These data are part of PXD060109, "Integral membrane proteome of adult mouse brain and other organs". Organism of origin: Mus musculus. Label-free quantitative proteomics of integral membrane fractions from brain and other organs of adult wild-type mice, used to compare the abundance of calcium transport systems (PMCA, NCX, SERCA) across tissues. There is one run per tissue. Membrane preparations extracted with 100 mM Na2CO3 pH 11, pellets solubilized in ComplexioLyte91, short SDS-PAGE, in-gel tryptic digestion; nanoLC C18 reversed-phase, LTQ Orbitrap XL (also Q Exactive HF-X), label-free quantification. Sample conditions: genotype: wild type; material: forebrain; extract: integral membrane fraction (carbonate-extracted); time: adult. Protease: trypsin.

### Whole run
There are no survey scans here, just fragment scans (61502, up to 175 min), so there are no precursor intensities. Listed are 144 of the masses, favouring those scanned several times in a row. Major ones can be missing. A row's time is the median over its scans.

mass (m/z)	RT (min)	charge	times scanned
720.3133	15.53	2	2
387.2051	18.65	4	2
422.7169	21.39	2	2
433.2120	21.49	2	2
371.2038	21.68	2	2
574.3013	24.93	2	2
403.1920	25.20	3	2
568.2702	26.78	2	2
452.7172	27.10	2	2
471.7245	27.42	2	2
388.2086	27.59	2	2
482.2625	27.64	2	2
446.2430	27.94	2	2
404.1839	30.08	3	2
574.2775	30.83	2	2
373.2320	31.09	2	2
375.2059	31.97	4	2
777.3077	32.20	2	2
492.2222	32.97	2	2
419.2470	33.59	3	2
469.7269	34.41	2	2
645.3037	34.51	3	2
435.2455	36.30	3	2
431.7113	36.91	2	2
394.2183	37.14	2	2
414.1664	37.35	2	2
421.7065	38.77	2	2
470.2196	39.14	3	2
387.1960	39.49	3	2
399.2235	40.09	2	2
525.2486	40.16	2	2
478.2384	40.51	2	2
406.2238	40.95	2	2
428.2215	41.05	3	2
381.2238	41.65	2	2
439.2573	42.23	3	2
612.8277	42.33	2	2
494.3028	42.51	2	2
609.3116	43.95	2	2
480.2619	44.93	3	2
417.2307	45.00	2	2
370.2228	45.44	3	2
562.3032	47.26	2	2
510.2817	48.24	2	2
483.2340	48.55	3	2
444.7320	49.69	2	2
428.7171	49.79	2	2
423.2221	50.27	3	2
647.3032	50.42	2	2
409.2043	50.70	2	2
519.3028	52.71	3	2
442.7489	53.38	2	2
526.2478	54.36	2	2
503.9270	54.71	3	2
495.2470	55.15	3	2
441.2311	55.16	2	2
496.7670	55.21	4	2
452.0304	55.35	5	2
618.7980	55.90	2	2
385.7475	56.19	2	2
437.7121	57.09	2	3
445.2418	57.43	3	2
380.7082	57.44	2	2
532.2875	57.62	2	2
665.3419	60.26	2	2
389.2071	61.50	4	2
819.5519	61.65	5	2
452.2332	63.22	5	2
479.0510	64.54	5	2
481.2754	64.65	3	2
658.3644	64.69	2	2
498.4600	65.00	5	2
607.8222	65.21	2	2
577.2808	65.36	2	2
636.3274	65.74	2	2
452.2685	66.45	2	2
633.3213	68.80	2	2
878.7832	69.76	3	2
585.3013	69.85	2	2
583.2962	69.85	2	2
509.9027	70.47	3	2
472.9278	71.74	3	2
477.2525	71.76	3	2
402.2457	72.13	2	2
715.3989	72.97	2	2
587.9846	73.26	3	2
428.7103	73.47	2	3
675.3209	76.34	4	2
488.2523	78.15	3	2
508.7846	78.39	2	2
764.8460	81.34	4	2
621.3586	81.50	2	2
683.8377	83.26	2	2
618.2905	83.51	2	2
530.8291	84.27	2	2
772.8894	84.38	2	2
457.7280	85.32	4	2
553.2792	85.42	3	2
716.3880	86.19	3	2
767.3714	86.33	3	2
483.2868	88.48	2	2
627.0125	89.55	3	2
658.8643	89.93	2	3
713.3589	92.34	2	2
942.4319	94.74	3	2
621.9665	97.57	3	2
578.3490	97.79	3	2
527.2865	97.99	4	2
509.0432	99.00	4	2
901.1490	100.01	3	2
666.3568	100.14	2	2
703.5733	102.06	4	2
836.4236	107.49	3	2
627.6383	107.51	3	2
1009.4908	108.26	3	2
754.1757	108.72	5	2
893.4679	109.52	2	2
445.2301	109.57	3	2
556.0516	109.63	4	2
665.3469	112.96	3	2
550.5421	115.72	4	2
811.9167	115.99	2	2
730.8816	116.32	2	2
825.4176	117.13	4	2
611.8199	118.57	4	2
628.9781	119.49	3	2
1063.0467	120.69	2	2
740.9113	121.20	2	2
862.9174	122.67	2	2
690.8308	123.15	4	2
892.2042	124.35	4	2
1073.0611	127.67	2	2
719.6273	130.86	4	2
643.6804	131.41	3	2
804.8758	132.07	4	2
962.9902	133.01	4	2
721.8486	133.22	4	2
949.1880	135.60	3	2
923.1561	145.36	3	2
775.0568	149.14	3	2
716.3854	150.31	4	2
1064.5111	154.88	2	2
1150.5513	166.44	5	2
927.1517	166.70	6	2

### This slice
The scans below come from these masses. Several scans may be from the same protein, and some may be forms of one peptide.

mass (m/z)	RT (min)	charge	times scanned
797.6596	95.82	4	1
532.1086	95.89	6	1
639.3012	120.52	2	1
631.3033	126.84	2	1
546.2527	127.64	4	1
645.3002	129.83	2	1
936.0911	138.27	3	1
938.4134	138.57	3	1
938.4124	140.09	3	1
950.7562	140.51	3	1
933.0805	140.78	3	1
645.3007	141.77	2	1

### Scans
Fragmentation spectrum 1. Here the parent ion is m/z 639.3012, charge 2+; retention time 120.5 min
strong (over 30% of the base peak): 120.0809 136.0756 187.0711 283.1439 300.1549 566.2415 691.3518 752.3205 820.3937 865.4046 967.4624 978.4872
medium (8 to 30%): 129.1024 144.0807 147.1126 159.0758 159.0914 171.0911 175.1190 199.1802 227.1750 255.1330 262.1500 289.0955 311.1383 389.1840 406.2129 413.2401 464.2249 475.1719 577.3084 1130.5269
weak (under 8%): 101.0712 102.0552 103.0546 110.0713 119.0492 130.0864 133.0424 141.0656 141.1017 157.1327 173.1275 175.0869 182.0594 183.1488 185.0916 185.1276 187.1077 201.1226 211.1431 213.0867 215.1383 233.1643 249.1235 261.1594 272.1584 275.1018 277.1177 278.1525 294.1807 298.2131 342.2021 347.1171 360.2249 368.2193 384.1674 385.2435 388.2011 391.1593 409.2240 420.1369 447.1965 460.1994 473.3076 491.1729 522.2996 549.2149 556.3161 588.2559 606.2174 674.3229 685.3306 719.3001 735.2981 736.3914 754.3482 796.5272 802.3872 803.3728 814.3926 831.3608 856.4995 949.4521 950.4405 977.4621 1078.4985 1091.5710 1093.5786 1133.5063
Likeliest peptide: FYFENLW(ox)SR [0.90]
Protein: Calcium/calmodulin-dependent protein kinase type II subunit alpha (Camk2a, P11798)
Annotation: immonium E (102.06), immonium F (120.08), immonium Y (136.08), immonium W (159.09), y1 (175.12), int(FE-CO) (249.12), y2 (262.15), int(FE) (277.12), a2 (283.14), b2 (311.14), int(FEN) (391.16), y3-NH3 (447.20), y3 (464.22), y4 (577.31), y5-NH3 (674.32), y5 (691.35), y6-H2O (802.39), y6-NH3 (803.37), y6 (820.39), y7-H2O (949.45), y7-NH3 (950.44), y7 (967.46), y8 (1130.53)

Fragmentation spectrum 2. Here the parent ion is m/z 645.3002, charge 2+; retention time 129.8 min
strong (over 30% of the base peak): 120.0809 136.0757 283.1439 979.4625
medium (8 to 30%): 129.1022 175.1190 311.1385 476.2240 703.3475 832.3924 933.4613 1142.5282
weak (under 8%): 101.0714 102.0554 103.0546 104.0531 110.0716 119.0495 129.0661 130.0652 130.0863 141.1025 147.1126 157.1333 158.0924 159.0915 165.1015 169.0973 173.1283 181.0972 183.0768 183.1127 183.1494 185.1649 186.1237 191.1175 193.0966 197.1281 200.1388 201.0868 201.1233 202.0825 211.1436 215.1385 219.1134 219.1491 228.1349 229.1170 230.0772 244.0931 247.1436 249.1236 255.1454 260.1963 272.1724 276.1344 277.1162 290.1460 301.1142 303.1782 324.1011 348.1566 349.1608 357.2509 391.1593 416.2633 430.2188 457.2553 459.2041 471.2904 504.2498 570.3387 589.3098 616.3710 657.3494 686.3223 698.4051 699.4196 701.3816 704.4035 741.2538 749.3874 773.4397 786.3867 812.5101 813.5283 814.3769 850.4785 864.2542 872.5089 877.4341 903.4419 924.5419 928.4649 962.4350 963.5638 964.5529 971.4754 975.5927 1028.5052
Against scan 1, the neutral mass is about 12.00 Da heavier. The peaks in common include scan 1's b2 and y1. Moved by the same mass: scan 1's y3 to 476.22, y4 to 589.31, y5 to 703.35, y6 to 832.39, y7 to 979.46.
Likeliest peptide: FYFENLWS(fo)R [0.90]
Protein: Calcium/calmodulin-dependent protein kinase type II subunit alpha (Camk2a, P11798)
Annotation: immonium E (102.06), immonium F (120.08), immonium Y (136.08), y1-NH3 (158.09), immonium W (159.09), y1 (175.12), int(NL-CO) (200.14), int(NL) (228.13), int(EN) (244.09), int(FE-CO) (249.12), int(FE) (277.12), a2 (283.14), y2 (290.15), b2 (311.14), int(FEN) (391.16), y3 (476.22), y4 (589.31), y5-NH3 (686.32), y5 (703.35), a6 (786.39), b6 (814.38), y6 (832.39), y7-NH3 (962.44), y7 (979.46), y8 (1142.53)

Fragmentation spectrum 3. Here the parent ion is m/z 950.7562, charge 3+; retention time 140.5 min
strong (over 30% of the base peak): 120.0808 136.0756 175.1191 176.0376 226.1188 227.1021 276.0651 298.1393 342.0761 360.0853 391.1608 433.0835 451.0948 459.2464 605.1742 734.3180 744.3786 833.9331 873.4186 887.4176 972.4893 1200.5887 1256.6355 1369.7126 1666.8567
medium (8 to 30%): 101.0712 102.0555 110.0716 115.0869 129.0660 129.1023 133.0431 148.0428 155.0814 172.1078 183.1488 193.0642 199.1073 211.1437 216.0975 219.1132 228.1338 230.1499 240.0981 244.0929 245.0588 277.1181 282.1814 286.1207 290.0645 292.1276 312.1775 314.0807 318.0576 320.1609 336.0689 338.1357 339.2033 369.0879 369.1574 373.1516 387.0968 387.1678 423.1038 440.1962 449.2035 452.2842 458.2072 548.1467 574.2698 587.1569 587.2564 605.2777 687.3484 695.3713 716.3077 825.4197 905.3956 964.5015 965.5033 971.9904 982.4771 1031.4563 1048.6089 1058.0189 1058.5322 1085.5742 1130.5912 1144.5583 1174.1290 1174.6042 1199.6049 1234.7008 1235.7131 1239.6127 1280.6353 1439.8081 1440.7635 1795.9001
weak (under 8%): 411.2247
Likeliest peptide: (fo)-M(ox)C(cam)DPGMTAFEPEALGNLVEGLDFHR [0.90]
Protein: Calcium/calmodulin-dependent protein kinase type II subunit alpha (Camk2a, P11798)
Annotation: immonium E (102.06), immonium H (110.07), immonium F (120.08), immonium C(cam) (133.04), a1 (148.04), int(PG) (155.08), y1 (175.12), b1 (176.04), int(EP-CO) (199.11), int(AF) (219.11), int(EP) (227.10), int(NL) (228.13), int(C(cam)D) (276.07), int(FE) (277.12), int(PGM) (286.12), int(PEA) (298.14), y2 (312.18), b2-H2O (318.06), int(TAF) (320.16), b2 (336.07), b3-CH4SO (387.10), int(PGMT) (387.17), int(PEAL) (411.22), a3 (423.10), b3-H2O (433.08), int(TAFE) (449.20), b3 (451.09), int(PGMTA) (458.21), y3 (459.25), b4 (548.15), y4 (574.27), b5-H2O (587.16), b5 (605.17), int(PGMTAF) (605.28), y5 (687.35), y6 (744.38), y15-NH3²⁺ (825.42), y15²⁺ (833.93), y7 (873.42), y17²⁺ (971.99), y8 (972.49), y19²⁺ (1058.02), y9 (1085.57), y10 (1199.60), y22²⁺ (1200.59), y11-NH3 (1239.61), y11 (1256.64), y12 (1369.71), y13 (1440.76), y15 (1666.86), y16 (1795.90)

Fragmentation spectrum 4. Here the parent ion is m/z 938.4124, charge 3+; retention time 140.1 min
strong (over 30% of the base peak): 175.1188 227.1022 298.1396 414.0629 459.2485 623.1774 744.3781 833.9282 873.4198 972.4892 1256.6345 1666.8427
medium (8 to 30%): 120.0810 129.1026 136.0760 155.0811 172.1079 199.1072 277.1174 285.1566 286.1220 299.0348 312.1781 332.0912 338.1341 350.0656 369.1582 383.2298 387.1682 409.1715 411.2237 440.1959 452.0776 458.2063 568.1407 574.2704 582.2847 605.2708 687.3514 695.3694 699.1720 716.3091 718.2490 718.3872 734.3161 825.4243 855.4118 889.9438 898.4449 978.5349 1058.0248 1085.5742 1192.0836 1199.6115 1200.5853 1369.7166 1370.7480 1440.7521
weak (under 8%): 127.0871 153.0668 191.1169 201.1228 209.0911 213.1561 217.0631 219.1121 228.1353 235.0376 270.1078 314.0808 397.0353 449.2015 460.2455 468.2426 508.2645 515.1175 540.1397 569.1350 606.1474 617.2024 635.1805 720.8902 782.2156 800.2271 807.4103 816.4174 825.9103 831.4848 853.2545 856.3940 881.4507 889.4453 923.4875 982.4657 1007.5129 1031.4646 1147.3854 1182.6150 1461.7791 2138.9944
Compared with scan 3, the neutral mass is about 37.03 Da lighter. Shared peaks include that scan's y10, y11, y12, y13, y15, y15²⁺, y19²⁺ and y22²⁺. Moved by the same mass: that scan's b2 to 299.03, b3 to 414.06, b5 to 568.14.
Likeliest peptide: M(ox)C(triox)DPGMTAFEPEALGNLVEGLDFHR [0.90]
Protein: Calcium/calmodulin-dependent protein kinase type II subunit alpha (Camk2a, P11798)
Annotation: immonium F (120.08), int(PG-CO) (127.09), int(PG) (155.08), y1 (175.12), int(AF-CO) (191.12), int(EP-CO) (199.11), int(EP-H2O) (209.09), int(AF) (219.11), int(EP) (227.10), int(NL) (228.14), b2-CH4SO (235.04), int(DPG) (270.11), int(FE) (277.12), int(LGN) (285.16), int(PGM) (286.12), int(PEA) (298.14), b2 (299.03), y2 (312.18), b3-CH4SO (350.07), int(PGMT) (387.17), int(PEAL) (411.22), b3 (414.06), int(TAFE) (449.20), int(PGMTA) (458.21), y3 (459.25), int(PEALG) (468.24), a5 (540.14), b5 (568.14), y4 (574.27), int(PEALGN) (582.28), int(PGMTAF) (605.27), b6-CH4SO (635.18), y5 (687.35), b6 (699.17), y13²⁺ (720.89), y6 (744.38), b7-H2O (782.22), b7 (800.23), y15-NH3²⁺ (825.42), y15²⁺ (833.93), b8-H2O (853.25), y7-H2O (855.41), y7-NH3 (856.39), y7 (873.42), y16-H2O²⁺ (889.45), y16-NH3²⁺ (889.94), y16²⁺ (898.44), y8 (972.49), y18²⁺ (1007.51), y19²⁺ (1058.02), y9 (1085.57), b10 (1147.39), y22-NH3²⁺ (1192.08), y10 (1199.61), y22²⁺ (1200.59), y11 (1256.63), y12 (1369.72), y13 (1440.75), y15 (1666.84)

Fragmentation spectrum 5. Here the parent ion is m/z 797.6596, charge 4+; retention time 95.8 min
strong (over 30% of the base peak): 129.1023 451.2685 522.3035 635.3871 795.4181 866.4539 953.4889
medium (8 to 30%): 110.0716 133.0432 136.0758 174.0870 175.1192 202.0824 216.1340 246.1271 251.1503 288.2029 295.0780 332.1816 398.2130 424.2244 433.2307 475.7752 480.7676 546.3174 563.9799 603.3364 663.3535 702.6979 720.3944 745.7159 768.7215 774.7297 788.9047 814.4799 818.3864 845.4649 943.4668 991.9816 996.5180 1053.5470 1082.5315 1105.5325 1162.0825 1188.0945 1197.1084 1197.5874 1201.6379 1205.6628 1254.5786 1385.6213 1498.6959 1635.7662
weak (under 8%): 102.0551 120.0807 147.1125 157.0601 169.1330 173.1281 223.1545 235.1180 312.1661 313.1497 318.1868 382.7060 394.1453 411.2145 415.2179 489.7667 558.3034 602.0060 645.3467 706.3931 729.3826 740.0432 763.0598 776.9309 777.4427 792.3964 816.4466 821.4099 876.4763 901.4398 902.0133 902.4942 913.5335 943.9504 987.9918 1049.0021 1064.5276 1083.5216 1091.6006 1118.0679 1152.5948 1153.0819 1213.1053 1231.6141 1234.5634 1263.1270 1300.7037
Likeliest peptide: NSKPVHTTILNPHIHLMGDESAC(cam)IAYIR [0.99]
Protein: Calcium/calmodulin-dependent protein kinase type II subunit alpha (Camk2a, P11798)
Annotation: immonium E (102.06), immonium H (110.07), immonium C(cam) (133.04), immonium Y (136.08), a2 (174.09), y1 (175.12), b2 (202.08), int(SK) (216.13), int(HI-CO) (223.15), int(PH) (235.12), int(HI) (251.15), y2 (288.20), b3-H2O (312.17), b3-NH3 (313.15), b6²⁺ (332.18), b7²⁺ (382.71), y6²⁺ (398.21), b8-H2O²⁺ (424.22), b8²⁺ (433.23), y3 (451.27), b9-H2O²⁺ (480.77), b9²⁺ (489.77), y4 (522.30), b10²⁺ (546.32), b15³⁺ (563.98), b11²⁺ (603.34), y5 (635.39), b17³⁺ (645.35), b6 (663.35), b19³⁺ (702.70), b13²⁺ (720.39), int(PHIHLM) (729.38), b20³⁺ (745.72), b21³⁺ (774.73), b14²⁺ (776.93), y6 (795.42), y14²⁺ (818.39), b15²⁺ (845.46), y7 (866.45), b16²⁺ (902.01), y16²⁺ (943.47), y8 (953.49), y17²⁺ (991.98), y18²⁺ (1049.00), b19²⁺ (1053.55), y9-H2O (1064.53), y9 (1082.53), y19²⁺ (1105.53), b20²⁺ (1118.07), b21-H2O²⁺ (1152.59), b21-NH3²⁺ (1153.08), y20²⁺ (1162.08), b22-H2O²⁺ (1188.09), b22²⁺ (1197.11), b11 (1205.66), y11 (1254.58), y22²⁺ (1263.13), y12 (1385.62), y13 (1498.70), y14 (1635.77)

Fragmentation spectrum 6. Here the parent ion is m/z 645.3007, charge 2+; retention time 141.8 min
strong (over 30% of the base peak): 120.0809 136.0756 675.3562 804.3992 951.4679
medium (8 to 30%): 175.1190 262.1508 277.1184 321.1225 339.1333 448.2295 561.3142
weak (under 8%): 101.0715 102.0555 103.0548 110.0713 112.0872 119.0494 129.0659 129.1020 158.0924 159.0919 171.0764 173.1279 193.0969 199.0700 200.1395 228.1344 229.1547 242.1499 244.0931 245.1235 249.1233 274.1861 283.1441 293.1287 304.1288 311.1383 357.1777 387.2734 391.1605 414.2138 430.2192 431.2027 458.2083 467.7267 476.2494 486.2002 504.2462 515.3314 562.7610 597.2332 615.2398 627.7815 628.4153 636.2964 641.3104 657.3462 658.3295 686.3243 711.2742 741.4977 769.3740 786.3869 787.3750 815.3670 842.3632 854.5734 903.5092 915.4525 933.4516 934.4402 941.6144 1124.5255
Likeliest peptide: (fo)-FYFENLWSR [0.80]
Protein: Calcium/calmodulin-dependent protein kinase type II subunit alpha (Camk2a, P11798), if the peptide is right
Annotation: immonium E (102.06), immonium R-NH3 (112.09), immonium F (120.08), immonium Y (136.08), y1-NH3 (158.09), immonium W (159.09), y1 (175.12), int(NL-CO) (200.14), int(NL) (228.13), int(EN) (244.09), y2-NH3 (245.12), int(FE-CO) (249.12), y2 (262.15), int(FE) (277.12), a2 (311.14), b2-H2O (321.12), b2 (339.13), int(ENL) (357.18), int(FEN) (391.16), int(NLW) (414.21), y3-H2O (430.22), y3-NH3 (431.20), y3 (448.23), a3 (458.21), y7-NH3²⁺ (467.73), b3 (486.20), int(FENL) (504.25), y4 (561.31), b4-H2O (597.23), b4 (615.24), prec-H2O²⁺ (636.30), y5-H2O (657.35), y5-NH3 (658.33), y5 (675.36), b5-H2O (711.27), y6-H2O (786.39), y6-NH3 (787.38), y6 (804.40), b6 (842.36), y7-H2O (933.45), y7-NH3 (934.44), y7 (951.47)

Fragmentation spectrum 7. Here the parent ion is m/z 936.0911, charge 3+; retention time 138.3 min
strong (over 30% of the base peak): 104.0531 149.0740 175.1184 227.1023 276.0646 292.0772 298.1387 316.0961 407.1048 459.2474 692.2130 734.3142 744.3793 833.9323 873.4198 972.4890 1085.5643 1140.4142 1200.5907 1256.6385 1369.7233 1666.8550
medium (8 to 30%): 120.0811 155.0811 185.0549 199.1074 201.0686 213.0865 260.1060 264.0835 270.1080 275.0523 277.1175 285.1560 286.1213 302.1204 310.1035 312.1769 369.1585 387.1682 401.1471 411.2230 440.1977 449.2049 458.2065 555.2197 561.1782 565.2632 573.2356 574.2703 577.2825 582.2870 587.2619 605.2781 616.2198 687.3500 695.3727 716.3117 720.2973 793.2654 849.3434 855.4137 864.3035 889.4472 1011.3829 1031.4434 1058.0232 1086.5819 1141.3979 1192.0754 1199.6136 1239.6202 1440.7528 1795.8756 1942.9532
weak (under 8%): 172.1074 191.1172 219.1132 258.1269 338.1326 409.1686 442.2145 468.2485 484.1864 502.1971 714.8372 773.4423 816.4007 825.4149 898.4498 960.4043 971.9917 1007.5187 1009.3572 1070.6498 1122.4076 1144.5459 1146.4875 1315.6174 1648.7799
Compared with scan 4, this peptide measures about 6.96 Da lighter. Recurring here: scan 4's y12, y13, y15, y15²⁺, y16²⁺, y18²⁺, y19²⁺ and y22²⁺. Shifted by that mass: that scan's b2 to 292.08, b3 to 407.10, b5 to 561.18, b6 to 692.21, b7 to 793.27.
Likeliest peptide: MC(cam)DPGMTAFEPEALGNLVEGLDFHR [0.99]
Protein: Calcium/calmodulin-dependent protein kinase type II subunit alpha (Camk2a, P11798)
Annotation: immonium M (104.05), immonium F (120.08), int(PG) (155.08), y1 (175.12), int(AF-CO) (191.12), int(EP-CO) (199.11), int(DP) (213.09), int(AF) (219.11), int(EP) (227.10), a2 (264.08), int(DPG) (270.11), int(C(cam)D) (276.06), int(FE) (277.12), int(LGN) (285.16), int(PGM) (286.12), b2 (292.08), int(PEA) (298.14), y2 (312.18), int(PGMT) (387.17), int(DPGM) (401.15), b3 (407.10), int(PEAL) (411.22), y3-NH3 (442.21), int(TAFE) (449.20), int(PGMTA) (458.21), y3 (459.25), b5 (561.18), y4 (574.27), int(PEALGN) (582.29), int(PGMTAF) (605.28), y5 (687.35), b6 (692.21), y6 (744.38), b7 (793.27), y15-NH3²⁺ (825.41), y15²⁺ (833.93), y7-H2O (855.41), b8 (864.30), y7 (873.42), y16-H2O²⁺ (889.45), y16²⁺ (898.45), y17²⁺ (971.99), y8 (972.49), y18²⁺ (1007.52), b9 (1011.38), y19²⁺ (1058.02), y9 (1085.56), b10-H2O (1122.41), b10 (1140.41), y22-NH3²⁺ (1192.08), y10 (1199.61), y22²⁺ (1200.59), y11-NH3 (1239.62), y11 (1256.64), y12 (1369.72), y13 (1440.75), y15 (1666.86), y16 (1795.88), y17 (1942.95)

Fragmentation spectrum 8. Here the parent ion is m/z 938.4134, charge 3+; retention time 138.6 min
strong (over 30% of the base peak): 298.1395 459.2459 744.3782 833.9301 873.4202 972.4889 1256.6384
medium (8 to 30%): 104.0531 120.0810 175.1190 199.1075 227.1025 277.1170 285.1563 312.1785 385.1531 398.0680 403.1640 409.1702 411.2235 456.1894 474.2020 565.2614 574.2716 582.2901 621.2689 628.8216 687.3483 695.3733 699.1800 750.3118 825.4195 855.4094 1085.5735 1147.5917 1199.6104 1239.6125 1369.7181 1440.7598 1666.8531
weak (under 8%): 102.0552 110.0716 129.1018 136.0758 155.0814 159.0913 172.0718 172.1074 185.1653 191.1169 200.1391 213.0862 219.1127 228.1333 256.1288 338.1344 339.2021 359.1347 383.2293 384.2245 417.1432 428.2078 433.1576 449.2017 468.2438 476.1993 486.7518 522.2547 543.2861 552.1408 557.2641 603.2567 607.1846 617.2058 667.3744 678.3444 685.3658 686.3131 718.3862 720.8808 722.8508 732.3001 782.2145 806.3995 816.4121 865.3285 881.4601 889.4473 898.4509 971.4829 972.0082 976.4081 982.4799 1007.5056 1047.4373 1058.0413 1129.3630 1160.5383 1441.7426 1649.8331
Likeliest peptide: MC(triox)DPGM(ox)TAFEPEALGNLVEGLDFHR [0.45] or MC(triox)DP(ox)GMTAFEPEALGNLVEGLDFHR [0.40]
These differ only in where the modification sits.
Protein: Calcium/calmodulin-dependent protein kinase type II subunit alpha (Camk2a, P11798)
Annotation (best match): immonium E (102.06), immonium M (104.05), immonium H (110.07), immonium F (120.08), int(PG) (155.08), int(GN) (172.07), y1 (175.12), int(AF-CO) (191.12), int(EP-CO) (199.11), int(NL-CO) (200.14), int(DP) (213.09), int(AF) (219.11), int(EP) (227.10), int(NL) (228.13), int(FE) (277.12), int(LGN) (285.16), int(PEA) (298.14), y2 (312.18), int(GNLV) (384.22), b3 (398.07), int(PGM(ox)T) (403.16), int(PEAL) (411.22), int(DPGM(ox)) (417.14), y7-H2O²⁺ (428.21), int(TAFE) (449.20), y3 (459.25), int(PEALG) (468.24), int(PGM(ox)TA) (474.20), y8²⁺ (486.75), y9²⁺ (543.29), b5 (552.14), y4 (574.27), int(PEALGN) (582.29), int(PGM(ox)TAF) (621.27), y11²⁺ (628.82), y12²⁺ (685.37), b6 (699.18), y13²⁺ (720.88), y6 (744.38), b7-H2O (782.21), y15-NH3²⁺ (825.42), y15²⁺ (833.93), y7-H2O (855.41), y7 (873.42), y16-H2O²⁺ (889.45), y16²⁺ (898.45), y8 (972.49), y18²⁺ (1007.51), y9 (1085.57), b10-H2O (1129.36), y10 (1199.61), y11-NH3 (1239.61), y11 (1256.64), y12 (1369.72), y13 (1440.76), y15-NH3 (1649.83), y15 (1666.85)

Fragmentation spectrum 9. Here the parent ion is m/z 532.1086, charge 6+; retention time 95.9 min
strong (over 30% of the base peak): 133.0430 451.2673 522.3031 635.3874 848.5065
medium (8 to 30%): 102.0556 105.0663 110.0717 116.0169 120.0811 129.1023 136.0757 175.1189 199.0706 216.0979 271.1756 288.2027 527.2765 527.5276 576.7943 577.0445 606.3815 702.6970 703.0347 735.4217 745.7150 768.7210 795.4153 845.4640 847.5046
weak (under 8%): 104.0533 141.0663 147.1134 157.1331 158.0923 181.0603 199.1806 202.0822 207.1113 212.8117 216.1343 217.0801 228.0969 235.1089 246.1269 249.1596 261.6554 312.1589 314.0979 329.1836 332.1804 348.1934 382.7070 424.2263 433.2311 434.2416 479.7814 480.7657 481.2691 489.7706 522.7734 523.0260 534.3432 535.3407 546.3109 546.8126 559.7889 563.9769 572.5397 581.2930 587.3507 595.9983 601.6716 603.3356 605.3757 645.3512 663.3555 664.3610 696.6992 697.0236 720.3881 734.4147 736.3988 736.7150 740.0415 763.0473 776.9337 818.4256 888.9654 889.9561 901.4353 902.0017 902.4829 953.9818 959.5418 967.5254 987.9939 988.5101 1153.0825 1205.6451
Same neutral mass as scan 5, at another charge and at about the same time. The peaks in common include scan 5's b19³⁺, b20³⁺, y1, y2, y3, y4, y5 and y6.
Likeliest peptide: NSKPVHTTILNPHIHLMGDESAC(cam)IAYIR [0.99]
Protein: Calcium/calmodulin-dependent protein kinase type II subunit alpha (Camk2a, P11798)
Annotation: immonium E (102.06), immonium M (104.05), immonium H (110.07), immonium C(cam) (133.04), immonium Y (136.08), y1-NH3 (158.09), y1 (175.12), int(ES-H2O) (199.07), b2 (202.08), int(AY-CO) (207.11), int(SK) (216.13), int(ES) (217.08), int(AY) (235.11), y4²⁺ (261.66), y2-NH3 (271.18), y2 (288.20), b6²⁺ (332.18), int(IAY) (348.19), b7²⁺ (382.71), b8-H2O²⁺ (424.23), b8²⁺ (433.23), y3-NH3 (434.24), y3 (451.27), b9-H2O²⁺ (480.77), b9-H2O²⁺ 13C (481.27), b9²⁺ (489.77), y4 (522.30), b10²⁺ (546.31), b15³⁺ (563.98), b16³⁺ (601.67), b11²⁺ (603.34), y5 (635.39), b17³⁺ (645.35), b6 (663.36), b18³⁺ (664.36), b19³⁺ (702.70), b19³⁺ 13C (703.03), b13²⁺ (720.39), b20³⁺ (745.72), b14²⁺ (776.93), y6 (795.42), b15²⁺ (845.46), b16²⁺ (902.00), b17²⁺ (967.53), b21-NH3²⁺ (1153.08)
Looks chimeric with: SQLEAVFLR (2+, m/z 531.80): b2 (216.10), b3 (329.18), y4 (534.34), y5 (605.38), y6 (734.41), y7 (847.50)

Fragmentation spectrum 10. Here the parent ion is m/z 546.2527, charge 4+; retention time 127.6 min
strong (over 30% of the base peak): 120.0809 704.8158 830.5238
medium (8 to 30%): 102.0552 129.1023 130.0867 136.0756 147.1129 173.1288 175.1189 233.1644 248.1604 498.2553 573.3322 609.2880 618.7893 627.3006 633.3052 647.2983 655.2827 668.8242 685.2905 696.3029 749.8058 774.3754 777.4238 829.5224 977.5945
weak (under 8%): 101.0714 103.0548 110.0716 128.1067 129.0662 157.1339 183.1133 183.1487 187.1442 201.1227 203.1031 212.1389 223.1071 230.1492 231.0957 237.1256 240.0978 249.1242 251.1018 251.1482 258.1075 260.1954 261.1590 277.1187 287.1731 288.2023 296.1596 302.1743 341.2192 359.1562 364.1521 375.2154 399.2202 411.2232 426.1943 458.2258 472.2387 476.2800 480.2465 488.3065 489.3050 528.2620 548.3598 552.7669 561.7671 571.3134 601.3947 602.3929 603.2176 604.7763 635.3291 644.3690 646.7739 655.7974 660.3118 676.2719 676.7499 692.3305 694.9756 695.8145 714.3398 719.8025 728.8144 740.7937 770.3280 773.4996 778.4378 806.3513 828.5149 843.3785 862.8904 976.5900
Likeliest peptide: VTEQLIEAISNGDFESYTK with a calcium ion in place of two protons (+37.947 Da) (unlocalised) [0.90]
Protein: Calcium/calmodulin-dependent protein kinase type II subunit alpha (Camk2a, P11798)
Annotation: immonium Q (101.07), immonium E (102.06), immonium F (120.08), y1-H2O (129.10), y1-NH3 (130.09), immonium Y (136.08), y1 (147.11), a2 (173.13), b2-H2O (183.11), b2 (201.12), y2-H2O (230.15), y2 (248.16), a3 (302.17), int(TEQ) (359.16), int(FES) (364.15), y3 (411.22), b4 (458.23), int(TEQL) (472.24), y4-H2O (480.25), y4 (498.26), b5 (571.31), y5-H2O (609.29), y5 (627.30), y13-H2O²⁺ (740.79), y13²⁺ (749.81), y6 (774.38), y14²⁺ (806.35), y15²⁺ (862.89)

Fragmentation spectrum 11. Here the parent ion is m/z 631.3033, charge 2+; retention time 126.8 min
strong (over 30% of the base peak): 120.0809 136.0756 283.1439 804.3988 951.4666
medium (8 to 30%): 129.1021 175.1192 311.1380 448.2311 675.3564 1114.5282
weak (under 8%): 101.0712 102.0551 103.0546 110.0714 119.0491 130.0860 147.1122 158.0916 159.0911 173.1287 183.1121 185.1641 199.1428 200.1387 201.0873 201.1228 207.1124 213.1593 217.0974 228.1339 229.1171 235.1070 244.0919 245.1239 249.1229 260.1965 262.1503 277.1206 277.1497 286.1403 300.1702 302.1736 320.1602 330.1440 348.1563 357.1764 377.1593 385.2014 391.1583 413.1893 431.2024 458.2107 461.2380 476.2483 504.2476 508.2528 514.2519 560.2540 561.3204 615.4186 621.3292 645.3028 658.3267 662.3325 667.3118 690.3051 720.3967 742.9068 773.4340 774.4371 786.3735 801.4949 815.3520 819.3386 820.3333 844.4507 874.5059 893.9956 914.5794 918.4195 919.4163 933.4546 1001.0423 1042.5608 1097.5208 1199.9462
Compared with scan 1, the neutral mass is about 16.00 Da lighter. The peaks in common include that scan's b2, y1 and y2. Moved by the same mass: that scan's y3 to 448.23, y4 to 561.32, y5 to 675.36, y6 to 804.40, y7 to 951.47.
Likeliest peptide: FYFENLWSR [0.99]
Protein: Calcium/calmodulin-dependent protein kinase type II subunit alpha (Camk2a, P11798)
Annotation: immonium E (102.06), immonium F (120.08), immonium Y (136.08), y1-NH3 (158.09), immonium W (159.09), y1 (175.12), int(NL-CO) (200.14), int(NL) (228.13), int(EN) (244.09), y2-NH3 (245.12), y2 (262.15), a2 (283.14), int(LW) (300.17), b2 (311.14), int(ENL) (357.18), int(FEN) (391.16), y3-NH3 (431.20), y3 (448.23), b3 (458.21), int(FENL) (504.25), y4 (561.32), y5-NH3 (658.33), y5 (675.36), y6 (804.40), y7-H2O (933.45), y7 (951.47), y8 (1114.53)

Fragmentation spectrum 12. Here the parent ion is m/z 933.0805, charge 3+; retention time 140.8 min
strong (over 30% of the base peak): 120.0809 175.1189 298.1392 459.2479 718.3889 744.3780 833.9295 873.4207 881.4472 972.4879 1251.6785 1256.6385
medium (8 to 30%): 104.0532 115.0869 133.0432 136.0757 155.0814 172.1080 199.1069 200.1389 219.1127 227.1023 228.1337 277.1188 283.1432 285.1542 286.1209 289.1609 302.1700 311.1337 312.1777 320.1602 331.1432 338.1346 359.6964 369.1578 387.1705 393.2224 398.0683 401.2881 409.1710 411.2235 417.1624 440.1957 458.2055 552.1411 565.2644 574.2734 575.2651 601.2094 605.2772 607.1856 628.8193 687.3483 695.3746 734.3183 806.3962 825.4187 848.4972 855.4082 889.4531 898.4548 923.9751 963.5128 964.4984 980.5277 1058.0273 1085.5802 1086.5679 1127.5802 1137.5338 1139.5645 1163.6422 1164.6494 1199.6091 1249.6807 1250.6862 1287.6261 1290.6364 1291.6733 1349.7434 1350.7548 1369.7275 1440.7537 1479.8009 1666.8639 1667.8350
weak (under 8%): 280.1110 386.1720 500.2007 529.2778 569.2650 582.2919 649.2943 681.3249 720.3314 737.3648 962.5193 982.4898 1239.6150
Against scan 7, the neutral mass is about 9.03 Da lighter. Recurring here: scan 7's y10, y11, y12, y13, y15, y15²⁺, y16²⁺ and y19²⁺. Shifted by that mass: that scan's b3 to 398.07, b5 to 552.14.
Likeliest peptide: MC(triox)DPGMTAFEPEALGNLVEGLDFHR [0.85]
Protein: Calcium/calmodulin-dependent protein kinase type II subunit alpha (Camk2a, P11798)
Annotation: immonium M (104.05), immonium F (120.08), int(PG) (155.08), y1 (175.12), int(EP-CO) (199.11), int(NL-CO) (200.14), int(AF) (219.11), int(EP) (227.10), int(NL) (228.13), int(FE) (277.12), int(LGN) (285.15), int(PGM) (286.12), int(PEA) (298.14), y2 (312.18), int(TAF) (320.16), int(PGMT) (387.17), b3 (398.07), int(PEAL) (411.22), int(PGMTA) (458.21), y3 (459.25), b5 (552.14), y4 (574.27), int(PEALGN) (582.29), int(PGMTAF) (605.28), y11²⁺ (628.82), y5 (687.35), y6 (744.38), y15-NH3²⁺ (825.42), y15²⁺ (833.93), y7-H2O (855.41), y7 (873.42), y16-H2O²⁺ (889.45), y16²⁺ (898.45), y8 (972.49), y19²⁺ (1058.03), y9 (1085.58), y10 (1199.61), y11-NH3 (1239.62), y11 (1256.64), y12 (1369.73), y13 (1440.75), y15 (1666.86)

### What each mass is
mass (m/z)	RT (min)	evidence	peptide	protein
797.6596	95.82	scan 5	NSKPVHTTILNPHIHLMGDESAC(cam)IAYIR	Camk2a
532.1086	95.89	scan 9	NSKPVHTTILNPHIHLMGDESAC(cam)IAYIR	Camk2a
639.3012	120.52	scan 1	FYFENLW(ox)SR	Camk2a
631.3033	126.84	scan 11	FYFENLWSR	Camk2a
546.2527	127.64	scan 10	VTEQLIEAISNGDFESYTK + a calcium ion in place of two protons (+37.947 Da) (site open)	Camk2a
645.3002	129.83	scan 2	FYFENLWS(fo)R	Camk2a
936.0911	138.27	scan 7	MC(cam)DPGMTAFEPEALGNLVEGLDFHR	Camk2a
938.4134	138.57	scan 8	MC(triox)DPGM(ox)TAFEPEALGNLVEGLDFHR (site uncertain)	Camk2a
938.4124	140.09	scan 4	M(ox)C(triox)DPGMTAFEPEALGNLVEGLDFHR	Camk2a
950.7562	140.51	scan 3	(fo)-M(ox)C(cam)DPGMTAFEPEALGNLVEGLDFHR	Camk2a
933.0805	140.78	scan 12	MC(triox)DPGMTAFEPEALGNLVEGLDFHR	Camk2a
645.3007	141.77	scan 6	(fo)-FYFENLWSR (uncertain)	Camk2a, if the peptide is right

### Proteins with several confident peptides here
- Scans 1, 2, 3, 4, 5, 7, 8, 9, 10, 11 and 12: 4 peptides of Calcium/calmodulin-dependent protein kinase type II subunit alpha (Camk2a, P11798). These scans cover residues 353-433 of its 478 residues. Scan 6 may belong here too.